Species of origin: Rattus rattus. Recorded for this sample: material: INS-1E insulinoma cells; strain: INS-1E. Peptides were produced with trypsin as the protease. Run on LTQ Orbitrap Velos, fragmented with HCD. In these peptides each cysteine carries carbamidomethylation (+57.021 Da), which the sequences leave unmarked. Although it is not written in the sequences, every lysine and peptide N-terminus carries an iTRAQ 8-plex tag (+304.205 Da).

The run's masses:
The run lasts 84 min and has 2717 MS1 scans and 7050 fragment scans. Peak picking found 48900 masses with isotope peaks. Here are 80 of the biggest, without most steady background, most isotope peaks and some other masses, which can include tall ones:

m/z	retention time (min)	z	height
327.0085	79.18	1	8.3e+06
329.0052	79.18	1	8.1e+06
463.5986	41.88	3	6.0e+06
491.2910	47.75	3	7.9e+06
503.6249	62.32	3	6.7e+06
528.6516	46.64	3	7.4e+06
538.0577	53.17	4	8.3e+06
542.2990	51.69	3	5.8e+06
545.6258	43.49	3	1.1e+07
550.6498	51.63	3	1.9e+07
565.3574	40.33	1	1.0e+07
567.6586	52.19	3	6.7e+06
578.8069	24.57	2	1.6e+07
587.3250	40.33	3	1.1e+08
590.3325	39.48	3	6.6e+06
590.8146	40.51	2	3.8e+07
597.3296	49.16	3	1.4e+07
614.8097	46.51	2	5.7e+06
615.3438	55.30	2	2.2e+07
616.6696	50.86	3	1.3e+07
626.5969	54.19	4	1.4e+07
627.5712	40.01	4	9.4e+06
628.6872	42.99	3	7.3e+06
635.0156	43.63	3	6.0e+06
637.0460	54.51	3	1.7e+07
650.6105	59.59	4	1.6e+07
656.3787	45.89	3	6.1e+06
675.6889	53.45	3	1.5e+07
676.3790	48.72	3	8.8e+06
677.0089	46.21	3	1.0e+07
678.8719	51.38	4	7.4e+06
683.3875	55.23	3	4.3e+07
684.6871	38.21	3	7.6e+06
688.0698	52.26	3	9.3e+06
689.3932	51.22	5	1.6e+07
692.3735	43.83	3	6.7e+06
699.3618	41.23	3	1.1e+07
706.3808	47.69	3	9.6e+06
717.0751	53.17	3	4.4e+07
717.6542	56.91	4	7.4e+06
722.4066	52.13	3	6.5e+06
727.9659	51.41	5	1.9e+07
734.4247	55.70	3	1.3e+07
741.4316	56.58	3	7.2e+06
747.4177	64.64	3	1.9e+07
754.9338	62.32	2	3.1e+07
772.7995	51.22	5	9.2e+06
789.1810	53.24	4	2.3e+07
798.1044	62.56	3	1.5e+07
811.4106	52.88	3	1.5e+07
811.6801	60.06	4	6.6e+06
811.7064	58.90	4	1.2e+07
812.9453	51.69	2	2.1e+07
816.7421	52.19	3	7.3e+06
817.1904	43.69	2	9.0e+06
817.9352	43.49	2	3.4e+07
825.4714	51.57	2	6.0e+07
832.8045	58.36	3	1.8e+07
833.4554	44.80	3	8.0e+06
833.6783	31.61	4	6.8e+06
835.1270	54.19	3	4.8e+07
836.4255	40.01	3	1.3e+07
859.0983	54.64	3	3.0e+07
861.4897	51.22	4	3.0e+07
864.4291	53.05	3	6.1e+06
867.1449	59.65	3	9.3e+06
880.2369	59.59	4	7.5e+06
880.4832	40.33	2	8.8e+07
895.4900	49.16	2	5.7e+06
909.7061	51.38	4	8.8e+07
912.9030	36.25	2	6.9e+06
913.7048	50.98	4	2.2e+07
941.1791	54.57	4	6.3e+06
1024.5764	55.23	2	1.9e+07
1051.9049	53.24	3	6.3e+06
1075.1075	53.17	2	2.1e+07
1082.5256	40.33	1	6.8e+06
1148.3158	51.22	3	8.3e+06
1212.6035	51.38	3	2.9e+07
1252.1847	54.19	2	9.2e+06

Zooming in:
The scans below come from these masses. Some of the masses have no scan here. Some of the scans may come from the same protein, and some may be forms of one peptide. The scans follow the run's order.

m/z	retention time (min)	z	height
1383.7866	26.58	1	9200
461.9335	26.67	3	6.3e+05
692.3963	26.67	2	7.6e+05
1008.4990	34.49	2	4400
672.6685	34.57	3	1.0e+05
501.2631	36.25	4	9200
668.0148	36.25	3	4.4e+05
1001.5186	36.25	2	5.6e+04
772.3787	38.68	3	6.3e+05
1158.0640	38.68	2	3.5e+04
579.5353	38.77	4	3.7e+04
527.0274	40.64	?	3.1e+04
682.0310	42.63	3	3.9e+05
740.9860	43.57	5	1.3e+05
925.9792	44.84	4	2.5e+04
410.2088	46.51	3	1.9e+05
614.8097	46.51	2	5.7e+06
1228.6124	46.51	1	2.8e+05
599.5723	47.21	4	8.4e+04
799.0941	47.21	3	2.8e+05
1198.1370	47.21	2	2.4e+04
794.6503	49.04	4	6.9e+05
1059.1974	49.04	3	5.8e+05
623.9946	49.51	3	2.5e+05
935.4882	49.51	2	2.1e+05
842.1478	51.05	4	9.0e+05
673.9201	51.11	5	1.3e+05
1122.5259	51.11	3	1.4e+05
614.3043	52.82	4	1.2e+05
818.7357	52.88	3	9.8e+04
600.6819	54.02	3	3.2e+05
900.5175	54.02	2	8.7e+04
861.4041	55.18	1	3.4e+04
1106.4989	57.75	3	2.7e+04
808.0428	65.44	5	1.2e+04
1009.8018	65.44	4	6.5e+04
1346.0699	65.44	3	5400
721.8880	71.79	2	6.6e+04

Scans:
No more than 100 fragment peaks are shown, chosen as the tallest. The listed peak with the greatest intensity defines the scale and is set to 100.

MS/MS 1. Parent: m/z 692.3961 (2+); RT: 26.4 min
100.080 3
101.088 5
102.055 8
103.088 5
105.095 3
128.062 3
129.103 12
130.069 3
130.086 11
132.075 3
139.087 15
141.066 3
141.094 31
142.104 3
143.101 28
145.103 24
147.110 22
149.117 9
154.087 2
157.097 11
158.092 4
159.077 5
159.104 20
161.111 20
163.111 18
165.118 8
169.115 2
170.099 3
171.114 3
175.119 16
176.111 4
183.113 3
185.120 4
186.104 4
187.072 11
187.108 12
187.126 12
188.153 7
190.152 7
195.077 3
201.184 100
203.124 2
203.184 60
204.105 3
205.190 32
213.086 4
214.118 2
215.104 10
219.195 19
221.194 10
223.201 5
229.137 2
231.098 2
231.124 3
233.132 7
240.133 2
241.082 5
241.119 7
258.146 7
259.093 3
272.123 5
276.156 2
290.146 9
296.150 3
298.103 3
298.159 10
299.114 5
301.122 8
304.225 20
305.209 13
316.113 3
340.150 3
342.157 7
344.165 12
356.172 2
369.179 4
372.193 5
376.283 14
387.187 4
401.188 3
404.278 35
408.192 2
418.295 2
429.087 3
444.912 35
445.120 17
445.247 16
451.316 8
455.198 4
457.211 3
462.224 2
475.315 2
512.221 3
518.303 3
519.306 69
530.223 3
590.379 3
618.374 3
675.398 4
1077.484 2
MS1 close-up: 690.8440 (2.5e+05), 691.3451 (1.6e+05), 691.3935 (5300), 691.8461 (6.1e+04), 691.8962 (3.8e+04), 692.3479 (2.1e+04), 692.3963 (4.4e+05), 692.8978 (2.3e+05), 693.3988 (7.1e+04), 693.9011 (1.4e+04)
Candidate sequences:
  VDVGEEK: 0.90
Assignments: y1 +K (451.316) | b1 +V (404.278) | b2 +D (519.306) | b3 +V (618.374) | b4 +G (675.398) | a1 (376.283) | a3 (590.379) | imm E (102.055) | cleaved tag (305.209)

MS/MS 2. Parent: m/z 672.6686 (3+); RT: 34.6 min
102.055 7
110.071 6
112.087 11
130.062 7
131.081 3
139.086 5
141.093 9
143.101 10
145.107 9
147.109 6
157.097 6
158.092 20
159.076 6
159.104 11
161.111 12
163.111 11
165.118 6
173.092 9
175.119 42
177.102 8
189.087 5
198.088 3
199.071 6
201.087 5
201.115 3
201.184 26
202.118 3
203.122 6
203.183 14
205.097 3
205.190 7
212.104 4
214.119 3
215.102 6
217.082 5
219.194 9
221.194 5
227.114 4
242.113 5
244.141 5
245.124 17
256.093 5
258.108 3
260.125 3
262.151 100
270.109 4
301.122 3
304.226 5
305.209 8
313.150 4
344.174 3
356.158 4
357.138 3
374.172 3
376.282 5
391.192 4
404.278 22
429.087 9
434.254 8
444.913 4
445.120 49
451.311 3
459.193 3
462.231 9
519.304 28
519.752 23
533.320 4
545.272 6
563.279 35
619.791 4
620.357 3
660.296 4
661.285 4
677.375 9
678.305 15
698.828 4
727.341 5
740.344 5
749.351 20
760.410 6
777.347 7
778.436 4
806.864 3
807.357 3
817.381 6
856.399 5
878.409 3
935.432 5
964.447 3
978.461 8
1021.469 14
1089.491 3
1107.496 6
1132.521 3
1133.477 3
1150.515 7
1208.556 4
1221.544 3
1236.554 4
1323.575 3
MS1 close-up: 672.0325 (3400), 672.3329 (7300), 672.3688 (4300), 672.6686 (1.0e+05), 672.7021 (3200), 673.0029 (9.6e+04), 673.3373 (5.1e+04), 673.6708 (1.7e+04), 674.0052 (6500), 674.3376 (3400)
Candidate sequences:
  VDTGTAEGFRDTAESR: 0.99
Assignments: y1 +R (175.119) | y2 +S (262.151) | y3 +E (391.192) | y4 +A (462.231) | y5 +T (563.279) | y6 +D (678.305) | y9^2 +GFR (519.752) | y11^2 +AE (619.791) | y13^2 +GT (698.828) | y14^2 +T (749.351) | y15^2 +D (806.864) | b1 +V (404.278) | b2 +D (519.304) | b3 +T (620.357) | b4 +G (677.375) | y1-17 (158.092) | y2-18 (244.141) | y2-17 (245.124) | y5-18 (545.272) | y6-18 (660.296) | y6-17 (661.285) | y7-17 (817.381) | y8-17 (964.447) | y9-17 (1021.469) | y10-17 (1150.515) | y11-17 (1221.544) | y14-18^2 (740.344) | b5-18 (760.410) | internal-TG-28 (131.081) | internal-TG (159.076) | internal-TA (173.092) | internal-GF-28 (177.102) | internal-DT-28 (189.087) | internal-DT-18 (199.071) | internal-AE (201.087) | internal-GF (205.097) | internal-DT (217.082) | internal-TGT-18 (242.113) | internal-AEG (258.108) | internal-TGT (260.125) | imm E (102.055) | imm R-17 (112.087) | cleaved tag (305.209) | y15^2 M+1 (807.357)

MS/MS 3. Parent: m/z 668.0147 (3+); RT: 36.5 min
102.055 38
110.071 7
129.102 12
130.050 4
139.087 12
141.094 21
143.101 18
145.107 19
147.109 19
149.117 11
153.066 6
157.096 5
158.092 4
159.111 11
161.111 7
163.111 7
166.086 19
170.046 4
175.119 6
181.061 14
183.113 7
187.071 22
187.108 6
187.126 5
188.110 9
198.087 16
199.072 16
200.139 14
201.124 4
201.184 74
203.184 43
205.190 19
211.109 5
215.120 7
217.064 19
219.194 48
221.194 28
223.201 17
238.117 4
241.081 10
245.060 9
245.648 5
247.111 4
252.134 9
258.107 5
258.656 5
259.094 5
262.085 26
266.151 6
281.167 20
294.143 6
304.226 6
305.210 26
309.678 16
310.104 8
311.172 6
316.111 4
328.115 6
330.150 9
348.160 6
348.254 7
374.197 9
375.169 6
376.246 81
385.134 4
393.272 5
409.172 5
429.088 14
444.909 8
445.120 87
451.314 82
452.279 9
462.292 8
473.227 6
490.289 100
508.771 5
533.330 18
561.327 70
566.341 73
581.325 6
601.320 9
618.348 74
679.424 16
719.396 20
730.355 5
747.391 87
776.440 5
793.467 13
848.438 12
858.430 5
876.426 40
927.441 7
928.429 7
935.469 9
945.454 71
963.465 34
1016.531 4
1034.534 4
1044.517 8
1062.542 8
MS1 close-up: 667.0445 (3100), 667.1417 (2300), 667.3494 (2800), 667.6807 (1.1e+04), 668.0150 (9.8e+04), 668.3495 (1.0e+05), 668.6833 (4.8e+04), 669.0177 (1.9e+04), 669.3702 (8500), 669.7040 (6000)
Candidate sequences:
  ANAGEESVM(ox)NLDK: 0.99
Assignments: y1 +K (451.314) | y2 +D (566.341) | y3 +L (679.424) | y4 +N (793.467) | b1 +A (376.246) | b2 +N (490.289) | b3 +A (561.327) | b4 +G (618.348) | b5 +E (747.391) | b6 +E (876.426) | b7 +S (963.465) | b8 +V (1062.542) | y4-17 (776.440) | b4-17 (601.320) | b5-17 (730.355) | b6-18 (858.430) | b7-18 (945.454) | b8-18 (1044.517) | a1 (348.254) | a2 (462.292) | a3 (533.330) | a5 (719.396) | a6 (848.438) | a7 (935.469) | a8 (1034.534) | internal-SV-28 (159.111) | internal-GE (187.071) | internal-SV (187.108) | internal-EE-18 (241.081) | internal-VM(ox) (247.111) | internal-AGE (258.107) | internal-EE (259.094) | internal-M(ox)N (262.085) | internal-GEE (316.111) | internal-M(ox)NL (375.169) | imm E (102.055) | cleaved tag (305.210)

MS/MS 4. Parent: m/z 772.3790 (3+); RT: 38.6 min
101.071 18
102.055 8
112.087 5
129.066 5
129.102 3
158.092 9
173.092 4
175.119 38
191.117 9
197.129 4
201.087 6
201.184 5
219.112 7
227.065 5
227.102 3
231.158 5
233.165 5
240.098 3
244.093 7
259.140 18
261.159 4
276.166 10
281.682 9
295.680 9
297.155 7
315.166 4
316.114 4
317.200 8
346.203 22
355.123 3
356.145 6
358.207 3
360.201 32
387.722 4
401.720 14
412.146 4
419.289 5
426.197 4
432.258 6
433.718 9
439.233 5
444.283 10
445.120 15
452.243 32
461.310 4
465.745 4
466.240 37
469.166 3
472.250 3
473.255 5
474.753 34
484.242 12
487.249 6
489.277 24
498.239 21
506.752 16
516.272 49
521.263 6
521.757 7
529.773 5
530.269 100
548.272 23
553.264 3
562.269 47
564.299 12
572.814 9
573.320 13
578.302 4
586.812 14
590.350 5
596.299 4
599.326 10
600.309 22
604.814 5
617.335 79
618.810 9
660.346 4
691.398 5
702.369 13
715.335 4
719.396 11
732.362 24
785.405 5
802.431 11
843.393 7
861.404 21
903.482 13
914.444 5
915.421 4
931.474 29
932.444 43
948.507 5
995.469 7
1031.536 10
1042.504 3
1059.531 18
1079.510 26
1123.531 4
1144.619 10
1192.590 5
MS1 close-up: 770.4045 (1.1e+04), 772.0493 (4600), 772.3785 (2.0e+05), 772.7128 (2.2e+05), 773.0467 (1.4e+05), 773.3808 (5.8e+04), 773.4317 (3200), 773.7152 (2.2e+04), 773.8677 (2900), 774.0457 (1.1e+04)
Candidate sequences:
  REEM(ox)EQLFAEDQGGVTR: 0.99
Assignments: y1 +R (175.119) | y2 +T (276.166) | y4 +GV (432.258) | y5 +G (489.277) | y6 +Q (617.335) | y7 +D (732.362) | y8 +E (861.404) | y9 +A (932.444) | y10 +F (1079.510) | y11 +L (1192.590) | b1 +R (461.310) | b1^2 (231.158) | b2 +E (590.350) | b2^2 (295.680) | b3 +E (719.396) | b3^2 (360.201) | b4^2 +M(ox) (433.718) | b5 +E (995.469) | b5^2 (498.239) | b6 +Q (1123.531) | b6^2 (562.269) | b7^2 +L (618.810) | y1-17 (158.092) | y2-17 (259.140) | y3-17 (358.207) | y5-17 (472.250) | y6-18 (599.326) | y6-17 (600.309) | y7-17 (715.335) | y8-18 (843.393) | y9-17 (915.421) | b2-17 (573.320) | b3-17 (702.369) | b4-64 (802.431) | b5-64 (931.474) | b6-64 (1059.531) | b6-18^2 (553.264) | a3 (691.398) | internal-AE-28 (173.092) | internal-FA-28 (191.117) | internal-AE (201.087) | internal-FA (219.112) | internal-LF-28 (233.165) | internal-DQ (244.093) | internal-LF (261.159) | internal-GGVT (315.166) | internal-AED (316.114) | imm Q (101.071) | imm E (102.055) | imm R-17 (112.087)

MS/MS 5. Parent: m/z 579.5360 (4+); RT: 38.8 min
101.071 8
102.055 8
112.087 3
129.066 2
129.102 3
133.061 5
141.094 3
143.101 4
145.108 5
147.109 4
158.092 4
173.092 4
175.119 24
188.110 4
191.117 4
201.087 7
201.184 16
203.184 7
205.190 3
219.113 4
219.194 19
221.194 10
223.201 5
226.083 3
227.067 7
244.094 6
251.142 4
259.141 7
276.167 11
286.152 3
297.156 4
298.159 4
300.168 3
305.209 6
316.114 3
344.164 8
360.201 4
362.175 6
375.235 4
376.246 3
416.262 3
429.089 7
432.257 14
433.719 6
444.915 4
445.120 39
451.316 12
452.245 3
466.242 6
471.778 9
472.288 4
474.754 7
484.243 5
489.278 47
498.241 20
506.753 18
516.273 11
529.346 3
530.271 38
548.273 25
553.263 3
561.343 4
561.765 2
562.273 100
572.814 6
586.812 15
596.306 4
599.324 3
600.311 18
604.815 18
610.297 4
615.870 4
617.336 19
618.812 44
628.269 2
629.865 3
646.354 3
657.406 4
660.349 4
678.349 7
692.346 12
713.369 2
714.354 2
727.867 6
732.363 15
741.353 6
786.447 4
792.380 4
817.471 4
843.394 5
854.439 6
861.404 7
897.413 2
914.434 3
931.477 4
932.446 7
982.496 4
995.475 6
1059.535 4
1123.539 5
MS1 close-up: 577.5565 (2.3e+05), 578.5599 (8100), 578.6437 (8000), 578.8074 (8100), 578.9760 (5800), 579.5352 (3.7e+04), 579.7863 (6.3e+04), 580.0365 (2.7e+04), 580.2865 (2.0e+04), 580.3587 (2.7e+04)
Same neutral mass as scan 4, at another charge and at about the same time. Recurring here: scan 4's y1, y2, y4, y5, y6, y7, y8 and y9.
Candidate sequences:
  REEM(ox)EQLFAEDQGGVTR: 0.99
Assignments: y1 +R (175.119) | y2 +T (276.167) | y3 +V (375.235) | y4 +G (432.257) | y5 +G (489.278) | y6 +Q (617.336) | y7 +D (732.363) | y8 +E (861.404) | y9 +A (932.446) | b3^2 +REE (360.201) | b4^2 +M(ox) (433.719) | b5 +E (995.475) | b5^2 (498.241) | b6 +Q (1123.539) | b6^2 (562.273) | b7^2 +L (618.812) | b8^2 +F (692.346) | b9^2 +A (727.867) | b10^2 +E (792.380) | y1-17 (158.092) | y2-17 (259.141) | y6-18 (599.324) | y6-17 (600.311) | y6-18^2 (300.168) | y7-18 (714.354) | y8-18 (843.394) | y9-18 (914.434) | b5-64 (931.477) | b6-64 (1059.535) | b6-18^2 (553.263) | b7-17^2 (610.297) | internal-AE-28 (173.092) | internal-FA-28 (191.117) | internal-AE (201.087) | internal-FA (219.113) | internal-DQ (244.094) | internal-AED (316.114) | imm Q (101.071) | imm E (102.055) | imm R-17 (112.087) | cleaved tag (305.209)

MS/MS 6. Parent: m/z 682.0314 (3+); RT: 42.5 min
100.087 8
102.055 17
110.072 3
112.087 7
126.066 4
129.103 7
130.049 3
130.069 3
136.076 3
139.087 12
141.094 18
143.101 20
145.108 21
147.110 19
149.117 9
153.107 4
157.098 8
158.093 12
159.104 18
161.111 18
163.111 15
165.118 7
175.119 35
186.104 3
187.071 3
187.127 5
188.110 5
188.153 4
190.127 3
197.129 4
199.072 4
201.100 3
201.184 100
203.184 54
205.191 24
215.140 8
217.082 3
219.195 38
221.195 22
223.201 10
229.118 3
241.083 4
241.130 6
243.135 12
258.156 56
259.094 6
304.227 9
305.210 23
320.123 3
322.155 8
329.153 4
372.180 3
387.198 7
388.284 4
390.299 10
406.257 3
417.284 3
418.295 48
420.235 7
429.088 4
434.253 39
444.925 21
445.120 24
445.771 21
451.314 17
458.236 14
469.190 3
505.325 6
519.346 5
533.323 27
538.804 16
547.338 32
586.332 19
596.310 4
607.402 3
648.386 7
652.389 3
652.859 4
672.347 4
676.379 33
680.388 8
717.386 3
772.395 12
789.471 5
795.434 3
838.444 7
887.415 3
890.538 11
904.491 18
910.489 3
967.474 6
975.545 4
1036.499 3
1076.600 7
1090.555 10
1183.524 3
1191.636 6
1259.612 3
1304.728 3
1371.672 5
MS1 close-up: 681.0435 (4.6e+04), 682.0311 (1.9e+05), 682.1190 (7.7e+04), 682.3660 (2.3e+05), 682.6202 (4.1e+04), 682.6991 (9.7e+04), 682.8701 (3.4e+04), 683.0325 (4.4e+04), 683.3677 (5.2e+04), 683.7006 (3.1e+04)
Candidate sequences: no reliable match

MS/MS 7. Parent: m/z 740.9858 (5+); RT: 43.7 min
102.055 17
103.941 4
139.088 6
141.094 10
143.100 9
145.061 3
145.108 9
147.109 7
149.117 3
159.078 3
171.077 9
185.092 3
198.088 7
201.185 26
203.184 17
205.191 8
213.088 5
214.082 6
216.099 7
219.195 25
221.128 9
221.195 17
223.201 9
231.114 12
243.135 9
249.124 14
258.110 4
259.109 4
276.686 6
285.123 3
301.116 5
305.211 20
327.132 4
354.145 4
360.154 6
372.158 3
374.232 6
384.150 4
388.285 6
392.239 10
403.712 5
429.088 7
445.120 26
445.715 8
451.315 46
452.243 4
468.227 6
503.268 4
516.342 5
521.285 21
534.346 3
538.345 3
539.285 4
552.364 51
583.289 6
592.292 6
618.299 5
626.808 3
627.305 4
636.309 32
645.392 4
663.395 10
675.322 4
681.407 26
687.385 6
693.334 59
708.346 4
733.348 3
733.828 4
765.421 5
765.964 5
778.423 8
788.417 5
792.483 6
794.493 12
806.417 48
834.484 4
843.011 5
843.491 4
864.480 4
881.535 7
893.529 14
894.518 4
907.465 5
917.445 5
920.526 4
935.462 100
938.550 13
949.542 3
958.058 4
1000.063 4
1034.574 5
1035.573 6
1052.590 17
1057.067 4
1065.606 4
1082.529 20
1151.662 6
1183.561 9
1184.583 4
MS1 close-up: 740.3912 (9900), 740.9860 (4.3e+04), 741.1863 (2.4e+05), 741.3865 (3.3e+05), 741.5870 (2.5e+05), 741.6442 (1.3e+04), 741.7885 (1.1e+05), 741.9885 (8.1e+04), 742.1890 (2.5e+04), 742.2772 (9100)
Candidate sequences:
  SENGLEFTSSGSANTETTKVNGSLETK: 0.90
Assignments: y1 +K (451.315) | y2 +T (552.364) | y2^2 (276.686) | y3 +E (681.407) | y4 +L (794.493) | y5 +S (881.535) | y6 +G (938.550) | y7 +N (1052.590) | y8 +V (1151.662) | y9^2 +K (792.483) | y10^2 +T (843.011) | y11^2 +T (893.529) | y12^2 +E (958.058) | y14^2 +NT (1065.606) | b1 +S (392.239) | b2 +E (521.285) | y2-18 (534.346) | y3-18 (663.395) | y5-17 (864.480) | y6-18 (920.526) | y7-18 (1034.574) | y7-17 (1035.573) | y10-17^2 (834.484) | y12-17^2 (949.542) | y13-17^2 (1000.063) | y14-17^2 (1057.067) | b2-18 (503.268) | b3-17 (618.299) | b4-17 (675.322) | b5-17 (788.417) | b6-17 (917.445) | internal-GSA-18 (198.088) | internal-GSA (216.099) | internal-NGS (259.109) | internal-ENG (301.116) | imm E (102.055) | cleaved tag (305.211)

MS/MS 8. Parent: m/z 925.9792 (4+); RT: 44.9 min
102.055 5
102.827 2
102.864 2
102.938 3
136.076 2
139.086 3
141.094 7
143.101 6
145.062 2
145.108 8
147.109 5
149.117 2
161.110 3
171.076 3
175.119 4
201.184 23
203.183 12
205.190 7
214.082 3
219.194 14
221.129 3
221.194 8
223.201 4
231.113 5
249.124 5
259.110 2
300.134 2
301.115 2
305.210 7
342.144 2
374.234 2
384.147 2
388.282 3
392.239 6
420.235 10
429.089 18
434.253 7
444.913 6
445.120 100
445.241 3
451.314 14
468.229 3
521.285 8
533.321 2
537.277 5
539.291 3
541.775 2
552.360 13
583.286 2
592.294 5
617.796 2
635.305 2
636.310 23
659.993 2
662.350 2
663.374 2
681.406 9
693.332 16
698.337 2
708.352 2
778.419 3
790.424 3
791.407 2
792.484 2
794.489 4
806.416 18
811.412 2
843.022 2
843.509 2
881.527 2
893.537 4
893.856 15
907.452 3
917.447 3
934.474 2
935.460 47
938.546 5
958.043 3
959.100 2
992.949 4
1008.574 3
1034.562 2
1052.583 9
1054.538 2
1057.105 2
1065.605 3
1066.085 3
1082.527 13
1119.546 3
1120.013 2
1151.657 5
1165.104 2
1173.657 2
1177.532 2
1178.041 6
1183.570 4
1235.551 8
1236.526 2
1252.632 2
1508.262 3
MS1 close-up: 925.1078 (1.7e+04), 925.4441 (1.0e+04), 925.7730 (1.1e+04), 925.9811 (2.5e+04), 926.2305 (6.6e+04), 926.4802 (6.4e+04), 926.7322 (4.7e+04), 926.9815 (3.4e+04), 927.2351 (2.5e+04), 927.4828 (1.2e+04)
The same neutral mass as scan 7, in a different charge state. Shared peaks include that scan's y6, y7, y8, y9^2, y10^2, y11^2, y12^2 and y14^2.
Candidate sequences:
  SENGLEFTSSGSANTETTKVNGSLETK: 0.90
Assignments: y1 +K (451.314) | y2 +T (552.360) | y3 +E (681.406) | y4 +L (794.489) | y5 +S (881.527) | y6 +G (938.546) | y7 +N (1052.583) | y8 +V (1151.657) | y9^2 +K (792.484) | y10^2 +T (843.022) | y11^2 +T (893.537) | y12^2 +E (958.043) | y13^2 +T (1008.574) | y14^2 +N (1065.605) | b1 +S (392.239) | b2 +E (521.285) | b6 (934.474) | y7-18 (1034.562) | y14-17^2 (1057.105) | b6-17 (917.447) | imm E (102.055) | cleaved tag (305.210)

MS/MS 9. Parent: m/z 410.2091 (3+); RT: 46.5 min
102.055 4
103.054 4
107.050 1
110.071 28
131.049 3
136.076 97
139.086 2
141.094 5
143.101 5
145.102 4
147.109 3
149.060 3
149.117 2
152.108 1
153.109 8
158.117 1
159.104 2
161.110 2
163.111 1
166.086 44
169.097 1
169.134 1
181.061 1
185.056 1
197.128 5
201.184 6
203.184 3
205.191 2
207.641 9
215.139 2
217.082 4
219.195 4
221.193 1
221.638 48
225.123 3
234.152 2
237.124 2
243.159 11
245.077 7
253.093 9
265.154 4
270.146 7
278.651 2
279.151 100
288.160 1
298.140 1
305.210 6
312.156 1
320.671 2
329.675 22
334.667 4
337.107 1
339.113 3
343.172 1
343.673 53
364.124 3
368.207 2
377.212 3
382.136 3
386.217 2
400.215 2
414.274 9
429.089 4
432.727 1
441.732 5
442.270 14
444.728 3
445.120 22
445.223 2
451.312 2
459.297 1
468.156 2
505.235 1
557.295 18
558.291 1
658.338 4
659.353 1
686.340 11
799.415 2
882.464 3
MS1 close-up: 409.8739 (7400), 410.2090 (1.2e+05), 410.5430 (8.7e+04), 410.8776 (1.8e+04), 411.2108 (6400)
Candidate sequences:
  HDELTYF: 0.85
Assignments: y1 +F (166.086) | b1 +H (442.270) | b1^2 (221.638) | b2 +D (557.295) | b2^2 (279.151) | b3 +E (686.340) | b3^2 (343.673) | b4 +L (799.415) | b4^2 (400.215) | b2-18^2 (270.146) | b3-18^2 (334.667) | b5-18 (882.464) | b5-18^2 (441.732) | a1 (414.274) | a3 (658.338) | internal-LT-18 (197.128) | internal-LT (215.139) | internal-DE-28 (217.082) | internal-DE (245.077) | imm E (102.055) | imm H (110.071) | imm Y (136.076) | cleaved tag (305.210) | b2 M+1 (558.291)

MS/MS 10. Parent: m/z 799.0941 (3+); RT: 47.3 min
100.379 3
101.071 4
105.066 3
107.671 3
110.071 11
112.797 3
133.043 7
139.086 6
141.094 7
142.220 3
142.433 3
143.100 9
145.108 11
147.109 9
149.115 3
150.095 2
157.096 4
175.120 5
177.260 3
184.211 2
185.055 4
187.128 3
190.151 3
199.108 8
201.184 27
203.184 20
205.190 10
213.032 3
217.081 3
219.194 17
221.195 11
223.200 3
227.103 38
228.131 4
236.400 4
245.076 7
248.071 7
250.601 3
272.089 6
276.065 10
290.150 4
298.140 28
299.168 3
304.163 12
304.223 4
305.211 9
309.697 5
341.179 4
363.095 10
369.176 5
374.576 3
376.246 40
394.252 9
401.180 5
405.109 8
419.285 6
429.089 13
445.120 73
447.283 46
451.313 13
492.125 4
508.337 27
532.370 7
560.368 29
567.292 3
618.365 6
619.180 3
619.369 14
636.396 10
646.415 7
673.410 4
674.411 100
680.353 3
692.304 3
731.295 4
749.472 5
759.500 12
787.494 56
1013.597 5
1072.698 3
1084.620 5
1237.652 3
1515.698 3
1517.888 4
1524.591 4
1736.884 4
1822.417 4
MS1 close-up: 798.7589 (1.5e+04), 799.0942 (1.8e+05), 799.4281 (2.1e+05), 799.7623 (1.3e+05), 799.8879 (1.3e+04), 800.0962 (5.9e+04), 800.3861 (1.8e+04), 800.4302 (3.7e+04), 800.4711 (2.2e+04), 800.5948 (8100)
Candidate sequences:
  AALNLPEAASCDEIQGK: 0.99
Assignments: y1 +K (451.313) | y2 +G (508.337) | y3 +Q (636.396) | y4 +I (749.472) | b1 +A (376.246) | b2 +A (447.283) | b3 +L (560.368) | b4 +N (674.411) | b5 +L (787.494) | b7 +PE (1013.597) | b8 +A (1084.620) | y3-17 (619.369) | a2 (419.285) | a3 (532.370) | a4 (646.415) | a5 (759.500) | internal-PEA (298.140) | internal-ALN (299.168) | internal-SCD (363.095) | internal-PEAA (369.176) | internal-CDE (405.109) | imm Q (101.071) | imm C(cam) (133.043) | cleaved tag (305.211)

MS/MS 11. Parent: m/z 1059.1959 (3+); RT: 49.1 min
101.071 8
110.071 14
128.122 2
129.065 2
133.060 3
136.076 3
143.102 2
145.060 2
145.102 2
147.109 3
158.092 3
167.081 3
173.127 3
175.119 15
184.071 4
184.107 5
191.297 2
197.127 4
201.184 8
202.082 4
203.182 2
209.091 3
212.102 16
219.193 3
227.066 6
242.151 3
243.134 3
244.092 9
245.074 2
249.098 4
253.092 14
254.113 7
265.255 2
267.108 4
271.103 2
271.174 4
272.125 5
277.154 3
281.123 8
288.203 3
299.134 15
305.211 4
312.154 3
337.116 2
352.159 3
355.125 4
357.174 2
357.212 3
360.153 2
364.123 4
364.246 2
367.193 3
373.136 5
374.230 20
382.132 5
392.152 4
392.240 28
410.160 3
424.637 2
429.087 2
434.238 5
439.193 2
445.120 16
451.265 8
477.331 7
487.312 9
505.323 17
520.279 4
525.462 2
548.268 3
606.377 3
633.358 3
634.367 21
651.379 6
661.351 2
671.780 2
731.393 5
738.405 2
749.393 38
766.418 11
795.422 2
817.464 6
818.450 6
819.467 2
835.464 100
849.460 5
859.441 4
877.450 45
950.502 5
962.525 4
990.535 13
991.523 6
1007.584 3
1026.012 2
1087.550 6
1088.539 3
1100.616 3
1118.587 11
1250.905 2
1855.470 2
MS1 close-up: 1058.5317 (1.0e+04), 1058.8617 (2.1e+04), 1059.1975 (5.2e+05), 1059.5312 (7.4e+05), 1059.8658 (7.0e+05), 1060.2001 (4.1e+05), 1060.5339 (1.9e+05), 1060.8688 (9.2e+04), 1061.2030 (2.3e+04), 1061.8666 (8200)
Candidate sequences:
  SIEDQLQPNSASGSGALEHDPSSIYLR: 0.99
Assignments: y1 +R (175.119) | y2 +L (288.203) | y3 +Y (451.265) | y5 +SI (651.379) | y6 +S (738.405) | y7 +P (835.464) | y8 +D (950.502) | y9 +H (1087.550) | b1 +S (392.240) | b2 +I (505.323) | b3 +E (634.367) | b4 +D (749.393) | b5 +Q (877.450) | b6 +L (990.535) | b7 +Q (1118.587) | y1-17 (158.092) | y2-17 (271.174) | y3-17 (434.238) | y5-18 (633.358) | y7-18 (817.464) | y7-17 (818.450) | b2-18 (487.312) | b4-18 (731.393) | b5-18 (859.441) | a1 (364.246) | a2 (477.331) | a3 (606.377) | a5 (849.460) | internal-GA (129.065) | internal-SG (145.060) | internal-NS-18 (184.071) | internal-PN-28 (184.107) | internal-NS (202.082) | internal-PN (212.102) | internal-ED-18 (227.066) | internal-QL (242.151) | internal-IE (243.134) | internal-DQ (244.092) | internal-ED (245.074) | internal-EH-18 (249.098) | internal-HD (253.092) | internal-PSS-18 (254.113) | internal-EH (267.108) | internal-PSS (272.125) | internal-IY (277.154) | internal-PNS-18 (281.123) | internal-PNS (299.134) | internal-EDQ-18 (355.125) | internal-DQL (357.174) | internal-NSAS (360.153) | internal-EHD-18 (364.123) | internal-EDQ (373.136) | internal-EHD (382.132) | internal-PSSIY (548.268) | internal-PSSIYL (661.351) | imm Q (101.071) | imm H (110.071) | imm Y (136.076) | cleaved tag (305.211) | y7-17 M+1 (819.467) | b6 M+1 (991.523) | y9 M+1 (1088.539)

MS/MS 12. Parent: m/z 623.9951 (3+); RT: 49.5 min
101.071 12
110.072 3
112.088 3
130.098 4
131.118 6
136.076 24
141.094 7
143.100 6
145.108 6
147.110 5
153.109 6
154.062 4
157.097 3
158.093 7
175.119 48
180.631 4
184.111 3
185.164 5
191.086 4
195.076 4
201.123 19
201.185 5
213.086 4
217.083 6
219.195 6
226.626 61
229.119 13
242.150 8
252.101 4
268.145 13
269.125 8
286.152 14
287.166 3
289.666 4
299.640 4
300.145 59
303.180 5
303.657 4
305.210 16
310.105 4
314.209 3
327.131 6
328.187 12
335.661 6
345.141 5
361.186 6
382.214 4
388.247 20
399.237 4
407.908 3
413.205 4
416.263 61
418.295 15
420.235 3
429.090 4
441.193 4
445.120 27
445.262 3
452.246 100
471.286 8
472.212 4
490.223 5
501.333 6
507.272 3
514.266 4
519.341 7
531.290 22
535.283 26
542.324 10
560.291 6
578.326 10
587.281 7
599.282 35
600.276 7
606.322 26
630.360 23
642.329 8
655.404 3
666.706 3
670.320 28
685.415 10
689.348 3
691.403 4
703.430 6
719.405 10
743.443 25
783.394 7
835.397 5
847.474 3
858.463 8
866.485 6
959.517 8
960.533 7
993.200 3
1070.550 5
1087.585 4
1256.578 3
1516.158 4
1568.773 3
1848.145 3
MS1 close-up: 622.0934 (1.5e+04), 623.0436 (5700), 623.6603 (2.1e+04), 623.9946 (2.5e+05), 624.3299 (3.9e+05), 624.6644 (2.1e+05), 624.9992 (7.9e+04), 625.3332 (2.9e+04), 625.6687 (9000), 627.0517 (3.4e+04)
Candidate sequences:
  M(ox)M(ox)ALQTDIVDLQR: 0.99
Assignments: y1 +R (175.119) | y2 +Q (303.180) | y3 +L (416.263) | y4 +D (531.290) | y5 +V (630.360) | y6 +I (743.443) | y7 +D (858.463) | y8 +T (959.517) | y9 +Q (1087.585) | b1 +M(ox) (452.246) | b2 +M(ox) (599.282) | b3 +A (670.320) | b4 +L (783.394) | y1-17 (158.093) | y2-17 (286.152) | y3-17 (399.237) | y4-17 (514.266) | y9-17 (1070.550) | y9-18^2 (535.283) | b3-64 (606.322) | b4-64 (719.405) | b5-64 (847.474) | a3 (642.329) | internal-DI-28 (201.123) | internal-TD (217.083) | internal-DI (229.119) | internal-LQ (242.150) | internal-QTD-18 (327.131) | internal-DIV (328.187) | internal-QTD (345.141) | imm Q (101.071) | imm R-17 (112.088) | cleaved tag (305.210) | b2 M+1 (600.276) | y8 M+1 (960.533)

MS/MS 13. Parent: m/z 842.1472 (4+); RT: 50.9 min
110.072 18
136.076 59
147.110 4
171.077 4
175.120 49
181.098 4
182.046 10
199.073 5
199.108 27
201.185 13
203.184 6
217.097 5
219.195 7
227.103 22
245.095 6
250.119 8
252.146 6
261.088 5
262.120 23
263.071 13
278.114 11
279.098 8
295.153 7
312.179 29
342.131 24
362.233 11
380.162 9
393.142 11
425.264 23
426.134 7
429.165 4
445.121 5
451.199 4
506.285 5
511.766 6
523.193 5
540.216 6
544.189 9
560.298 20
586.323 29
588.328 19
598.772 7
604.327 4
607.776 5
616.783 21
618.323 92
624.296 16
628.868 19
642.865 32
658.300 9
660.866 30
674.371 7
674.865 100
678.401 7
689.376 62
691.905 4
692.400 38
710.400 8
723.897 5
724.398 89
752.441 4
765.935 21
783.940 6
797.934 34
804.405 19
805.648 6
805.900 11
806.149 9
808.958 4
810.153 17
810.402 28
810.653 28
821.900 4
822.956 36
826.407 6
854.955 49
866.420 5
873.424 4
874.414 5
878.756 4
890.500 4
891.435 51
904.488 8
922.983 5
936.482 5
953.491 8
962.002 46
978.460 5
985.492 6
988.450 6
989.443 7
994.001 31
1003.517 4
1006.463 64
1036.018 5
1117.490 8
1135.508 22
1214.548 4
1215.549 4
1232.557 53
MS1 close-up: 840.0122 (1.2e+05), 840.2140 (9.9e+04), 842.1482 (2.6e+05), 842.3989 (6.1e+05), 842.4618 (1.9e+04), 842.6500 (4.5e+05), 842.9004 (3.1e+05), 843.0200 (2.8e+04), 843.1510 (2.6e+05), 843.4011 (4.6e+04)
Candidate sequences:
  GM(ox)DIERVNIVFNYDM(ox)PEDSDTYLHR: 0.99
Assignments: y1 +R (175.120) | y2 +H (312.179) | y3 +L (425.264) | y4 +Y (588.328) | y5 +T (689.376) | y6 +D (804.405) | y7 +S (891.435) | y8 +D (1006.463) | y9 +E (1135.508) | y10 +P (1232.557) | y10^2 (616.783) | b1 +G (362.233) | b3 +M(ox)D (624.296) | b5 +IE (866.420) | b6^2 +R (511.766) | b8^2 +VN (618.323) | b9^2 +I (674.865) | b10^2 +V (724.398) | b11^2 +F (797.934) | b12^2 +N (854.955) | b13^2 +Y (936.482) | b14^2 +D (994.001) | y2-17 (295.153) | y7-18 (873.424) | y7-17 (874.414) | y8-18 (988.450) | y8-17 (989.443) | y9-18 (1117.490) | y10-18 (1214.548) | y10-18^2 (607.776) | b3-64 (560.298) | b14-17^2 (985.492) | internal-PE-28 (199.108) | internal-M(ox)P-28 (217.097) | internal-PE (227.103) | internal-M(ox)P (245.095) | internal-NY-28 (250.119) | internal-FN (262.120) | internal-M(ox)D (263.071) | internal-NY (278.114) | internal-YD (279.098) | internal-PED (342.131) | internal-NYD (393.142) | internal-YDM(ox) (426.134) | internal-PEDS (429.165) | internal-YDM(ox)P (523.193) | internal-FNYD (540.216) | internal-PEDSD (544.189) | imm H (110.072) | imm Y (136.076) | y10-18 M+1 (1215.549)

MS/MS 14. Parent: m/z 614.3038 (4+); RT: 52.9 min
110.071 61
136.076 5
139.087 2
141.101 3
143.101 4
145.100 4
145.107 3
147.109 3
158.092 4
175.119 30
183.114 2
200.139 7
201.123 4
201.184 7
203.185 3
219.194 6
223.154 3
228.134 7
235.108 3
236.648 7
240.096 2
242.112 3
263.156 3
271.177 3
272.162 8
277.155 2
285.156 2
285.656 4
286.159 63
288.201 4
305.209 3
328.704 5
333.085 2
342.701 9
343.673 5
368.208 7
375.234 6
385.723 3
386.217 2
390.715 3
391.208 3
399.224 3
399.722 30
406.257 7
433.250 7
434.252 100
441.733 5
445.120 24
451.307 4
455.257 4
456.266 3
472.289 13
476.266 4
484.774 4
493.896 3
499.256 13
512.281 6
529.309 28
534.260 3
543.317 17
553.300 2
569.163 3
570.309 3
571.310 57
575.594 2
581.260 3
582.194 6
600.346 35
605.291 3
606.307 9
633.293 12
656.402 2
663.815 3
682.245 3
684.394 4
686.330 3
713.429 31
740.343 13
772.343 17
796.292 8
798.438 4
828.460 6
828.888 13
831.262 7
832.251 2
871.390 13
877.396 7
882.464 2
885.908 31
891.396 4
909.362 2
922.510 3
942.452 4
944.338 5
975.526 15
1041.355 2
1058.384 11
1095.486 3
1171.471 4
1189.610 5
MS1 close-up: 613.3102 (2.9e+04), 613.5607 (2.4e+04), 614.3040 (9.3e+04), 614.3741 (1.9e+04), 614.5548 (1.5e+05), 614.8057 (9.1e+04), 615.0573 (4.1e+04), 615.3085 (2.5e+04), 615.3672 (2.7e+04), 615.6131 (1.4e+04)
Candidate sequences:
  EHINLGCDVDFDIAGPSIR with a sodium ion in place of a proton (+21.982 Da); the site is not settled: 0.90
Assignments: y1 +R (175.119) | y2 +I (288.201) | y3 +S (375.234) | y4 +P (472.289) | y4^2 (236.648) | y5 +G (529.309) | y6 +A (600.346) | y7 +I (713.429) | y8 +D (828.460) | y9 +F (975.526) | y11 +VD (1189.610) | y12^2 +D(na) (663.815) | y14^2 +GC (772.343) | y15^2 +L (828.888) | y16^2 +N (885.908) | y17^2 +I (942.452) | b1 +E (434.252) | b2 +H (571.310) | b2^2 (286.159) | b3 +I (684.394) | b3^2 (342.701) | b4 +N (798.438) | b4^2 (399.722) | b5^2 +L (456.266) | b6^2 +G (484.774) | b8^2 +CD(na) (633.293) | b10^2 +VD (740.343) | b12^2 +FD (871.390) | y1-17 (158.092) | y2-17 (271.177) | y4-17 (455.257) | y4-17^2 (228.134) | y5-17 (512.281) | y16-17^2 (877.396) | b2-18 (553.300) | b2-18^2 (277.155) | b4-18^2 (390.715) | b4-17^2 (391.208) | b6-17^2 (476.266) | a1 (406.257) | a2 (543.317) | a3 (656.402) | internal-SI-18 (183.114) | internal-SI (201.123) | internal-GPS (242.112) | internal-NLG (285.156) | imm H (110.071) | cleaved tag (305.209)

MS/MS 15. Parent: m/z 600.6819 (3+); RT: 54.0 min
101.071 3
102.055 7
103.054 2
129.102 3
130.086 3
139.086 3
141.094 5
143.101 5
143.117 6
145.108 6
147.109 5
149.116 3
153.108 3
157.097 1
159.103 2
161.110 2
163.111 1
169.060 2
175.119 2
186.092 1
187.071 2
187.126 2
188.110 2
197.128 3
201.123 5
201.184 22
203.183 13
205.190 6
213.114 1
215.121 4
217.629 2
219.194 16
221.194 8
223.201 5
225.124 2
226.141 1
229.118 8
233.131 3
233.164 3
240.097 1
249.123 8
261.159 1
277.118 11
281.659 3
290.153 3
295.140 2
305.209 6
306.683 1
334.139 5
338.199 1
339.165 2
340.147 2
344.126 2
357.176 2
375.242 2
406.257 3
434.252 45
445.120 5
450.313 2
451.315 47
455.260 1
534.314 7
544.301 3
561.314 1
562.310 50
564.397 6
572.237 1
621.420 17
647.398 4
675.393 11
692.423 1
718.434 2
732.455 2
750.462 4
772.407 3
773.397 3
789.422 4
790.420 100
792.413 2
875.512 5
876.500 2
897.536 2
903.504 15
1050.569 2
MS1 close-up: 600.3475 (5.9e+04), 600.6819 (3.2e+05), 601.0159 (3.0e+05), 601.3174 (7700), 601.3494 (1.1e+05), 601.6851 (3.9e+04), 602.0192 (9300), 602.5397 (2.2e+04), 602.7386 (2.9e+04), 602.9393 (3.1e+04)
Candidate sequences:
  EQIDIFEGIK: 0.99
Assignments: y1 +K (451.315) | y2 +I (564.397) | y3 +G (621.420) | y4 +E (750.462) | y5 +F (897.536) | b1 +E (434.252) | b2 +Q (562.310) | b3 +I (675.393) | b4 +D (790.420) | b5 +I (903.504) | b6 +F (1050.569) | y4-18 (732.455) | b2-18 (544.301) | b4-18 (772.407) | b4-17 (773.397) | a1 (406.257) | a2 (534.314) | a3 (647.398) | a5 (875.512) | internal-EG-18 (169.060) | internal-EG (187.071) | internal-ID-28 (201.123) | internal-ID (229.118) | internal-IF-28 (233.164) | internal-FE-28 (249.123) | internal-IF (261.159) | internal-FE (277.118) | internal-FEG (334.139) | internal-QID (357.176) | imm Q (101.071) | imm E (102.055) | cleaved tag (305.209)

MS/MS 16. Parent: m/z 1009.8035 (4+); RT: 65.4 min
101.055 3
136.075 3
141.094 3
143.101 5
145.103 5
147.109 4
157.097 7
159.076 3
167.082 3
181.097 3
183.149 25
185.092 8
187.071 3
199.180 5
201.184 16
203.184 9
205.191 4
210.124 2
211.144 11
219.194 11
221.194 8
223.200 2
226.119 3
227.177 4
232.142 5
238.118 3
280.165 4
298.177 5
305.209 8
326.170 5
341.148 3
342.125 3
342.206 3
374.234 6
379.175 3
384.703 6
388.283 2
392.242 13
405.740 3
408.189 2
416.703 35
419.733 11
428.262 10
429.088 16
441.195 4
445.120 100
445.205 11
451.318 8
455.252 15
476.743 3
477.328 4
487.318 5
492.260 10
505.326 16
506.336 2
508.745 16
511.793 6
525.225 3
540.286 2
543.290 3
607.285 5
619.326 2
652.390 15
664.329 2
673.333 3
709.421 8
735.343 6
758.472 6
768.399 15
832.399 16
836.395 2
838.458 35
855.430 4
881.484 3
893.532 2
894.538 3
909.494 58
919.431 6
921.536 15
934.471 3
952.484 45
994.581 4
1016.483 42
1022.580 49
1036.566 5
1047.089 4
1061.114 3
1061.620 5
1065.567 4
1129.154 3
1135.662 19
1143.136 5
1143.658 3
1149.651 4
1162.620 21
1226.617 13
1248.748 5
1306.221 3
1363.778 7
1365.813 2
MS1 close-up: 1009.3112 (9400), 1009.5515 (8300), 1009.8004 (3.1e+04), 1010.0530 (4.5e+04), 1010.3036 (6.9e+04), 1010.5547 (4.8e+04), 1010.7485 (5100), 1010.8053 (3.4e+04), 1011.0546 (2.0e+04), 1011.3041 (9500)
Candidate sequences:
  SIFGEALLIDPLDKYPLSAGTPLPSPQDLM(ox)GR: 0.99
Assignments: y2 +GR (232.142) | y3 +M(ox) (379.175) | y4 +L (492.260) | y5 +D (607.285) | y6 +Q (735.343) | y7 +P (832.399) | y7^2 (416.703) | y8 +S (919.431) | y9 +P (1016.483) | y9^2 (508.745) | y11 +PL (1226.617) | y12^2 +T (664.329) | b1 +S (392.242) | b2 +I (505.326) | b3 +F (652.390) | b4 +G (709.421) | b5 +E (838.458) | b6 +A (909.494) | b7 +L (1022.580) | b8 +L (1135.662) | b9 +I (1248.748) | b10 +D (1363.778) | b14^2 (1061.114) | y4-64 (428.262) | y4-17^2 (238.118) | y5-64 (543.290) | y7-64 (768.399) | y7-64^2 (384.703) | y7-17^2 (408.189) | y8-64 (855.430) | y9-64 (952.484) | y9-64^2 (476.743) | y10-64 (1065.567) | y11-64 (1162.620) | b2-18 (487.318) | a2 (477.328) | a7 (994.581) | internal-PS-28 (157.097) | internal-SA (159.076) | internal-PS-18 (167.082) | internal-PL-28 (183.149) | internal-PS (185.092) | internal-GE (187.071) | internal-LL-28 (199.180) | internal-PL (211.144) | internal-PQ (226.119) | internal-LL (227.177) | internal-PLS-18 (280.165) | internal-PLS (298.177) | internal-IDP (326.170) | internal-PQD (341.148) | internal-LID (342.206) | internal-DPLD (441.195) | internal-PSPQD (525.225) | internal-PLDK (758.472) | internal-PLDKY (921.536) | imm Y (136.075) | cleaved tag (305.209) | b2 M+1 (506.336) | b14^2 M+1 (1061.620)

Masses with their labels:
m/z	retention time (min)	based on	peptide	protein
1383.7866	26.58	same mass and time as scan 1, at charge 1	VDVGEEK	Cstb
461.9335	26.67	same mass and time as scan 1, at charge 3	VDVGEEK	Cstb
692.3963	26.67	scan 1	VDVGEEK	Cstb
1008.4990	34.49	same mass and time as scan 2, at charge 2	VDTGTAEGFRDTAESR	Trip11
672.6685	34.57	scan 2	VDTGTAEGFRDTAESR	Trip11
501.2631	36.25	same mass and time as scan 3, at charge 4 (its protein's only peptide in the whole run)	ANAGEESVM(ox)NLDK	Sdha (rests on one peptide)
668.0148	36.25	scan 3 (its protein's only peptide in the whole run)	ANAGEESVM(ox)NLDK	Sdha (rests on one peptide)
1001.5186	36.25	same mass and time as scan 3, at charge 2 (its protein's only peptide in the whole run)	ANAGEESVM(ox)NLDK	Sdha (rests on one peptide)
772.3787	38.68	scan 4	REEM(ox)EQLFAEDQGGVTR	Trip11
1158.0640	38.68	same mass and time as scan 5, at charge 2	REEM(ox)EQLFAEDQGGVTR	Trip11
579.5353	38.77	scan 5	REEM(ox)EQLFAEDQGGVTR	Trip11
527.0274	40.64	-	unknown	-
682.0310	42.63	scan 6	unknown	-
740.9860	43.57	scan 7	SENGLEFTSSGSANTETTKVNGSLETK	Vdac1
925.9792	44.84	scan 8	SENGLEFTSSGSANTETTKVNGSLETK	Vdac1
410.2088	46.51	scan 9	HDELTYF	Cstb
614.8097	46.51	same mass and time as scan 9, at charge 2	HDELTYF	Cstb
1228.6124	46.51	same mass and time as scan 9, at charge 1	HDELTYF	Cstb
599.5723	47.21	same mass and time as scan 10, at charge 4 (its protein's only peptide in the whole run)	AALNLPEAASCDEIQGK	Polr1a (rests on one peptide)
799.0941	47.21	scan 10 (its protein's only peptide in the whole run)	AALNLPEAASCDEIQGK	Polr1a (rests on one peptide)
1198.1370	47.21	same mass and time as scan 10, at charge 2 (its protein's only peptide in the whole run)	AALNLPEAASCDEIQGK	Polr1a (rests on one peptide)
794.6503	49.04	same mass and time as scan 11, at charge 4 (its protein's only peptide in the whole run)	SIEDQLQPNSASGSGALEHDPSSIYLR	Heatr5b (rests on one peptide)
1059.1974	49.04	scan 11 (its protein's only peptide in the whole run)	SIEDQLQPNSASGSGALEHDPSSIYLR	Heatr5b (rests on one peptide)
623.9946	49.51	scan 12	M(ox)M(ox)ALQTDIVDLQR	Ikbkb
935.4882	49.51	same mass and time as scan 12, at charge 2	M(ox)M(ox)ALQTDIVDLQR	Ikbkb
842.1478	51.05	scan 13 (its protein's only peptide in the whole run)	GM(ox)DIERVNIVFNYDM(ox)PEDSDTYLHR	Ddx39a (rests on one peptide)
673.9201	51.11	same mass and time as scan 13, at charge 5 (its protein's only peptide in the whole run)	GM(ox)DIERVNIVFNYDM(ox)PEDSDTYLHR	Ddx39a (rests on one peptide)
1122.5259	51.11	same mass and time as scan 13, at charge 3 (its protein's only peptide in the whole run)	GM(ox)DIERVNIVFNYDM(ox)PEDSDTYLHR	Ddx39a (rests on one peptide)
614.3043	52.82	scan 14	EHINLGCDVDFDIAGPSIR with a sodium ion in place of a proton (+21.982 Da) (unlocalised)	Vdac1
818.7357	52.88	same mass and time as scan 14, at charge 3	EHINLGCDVDFDIAGPSIR with a sodium ion in place of a proton (+21.982 Da); the site is not settled	Vdac1
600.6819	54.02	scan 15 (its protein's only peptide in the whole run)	EQIDIFEGIK	Suclg2 (rests on one peptide)
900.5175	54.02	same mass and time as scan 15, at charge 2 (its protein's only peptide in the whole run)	EQIDIFEGIK	Suclg2 (rests on one peptide)
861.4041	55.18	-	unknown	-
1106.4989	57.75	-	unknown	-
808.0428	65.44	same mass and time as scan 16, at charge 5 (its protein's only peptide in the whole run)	SIFGEALLIDPLDKYPLSAGTPLPSPQDLM(ox)GR	Plcb3 (rests on one peptide)
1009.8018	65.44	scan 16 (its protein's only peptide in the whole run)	SIFGEALLIDPLDKYPLSAGTPLPSPQDLM(ox)GR	Plcb3 (rests on one peptide)
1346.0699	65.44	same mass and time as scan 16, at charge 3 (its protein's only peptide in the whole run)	SIFGEALLIDPLDKYPLSAGTPLPSPQDLM(ox)GR	Plcb3 (rests on one peptide)
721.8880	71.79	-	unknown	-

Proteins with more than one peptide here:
- Scans 1 and 9: 2 peptides of Cystatin-B (Cstb, P01041, Rattus norvegicus). These scans cover residues 57-63 and 92-98 of its 98 residues.
- Scans 2, 4 and 5: 2 peptides of Thyroid hormone receptor interactor 11 (Trip11, D4ABD7, Rattus norvegicus). These scans cover residues 1745-1761 and 1828-1843 of its 1910 residues.
- Scans 7, 8 and 14: 2 peptides of Non-selective voltage-gated ion channel VDAC1 (Vdac1, Q9Z2L0, Rattus norvegicus). These scans cover residues 35-61 and 121-139 of its 283 residues.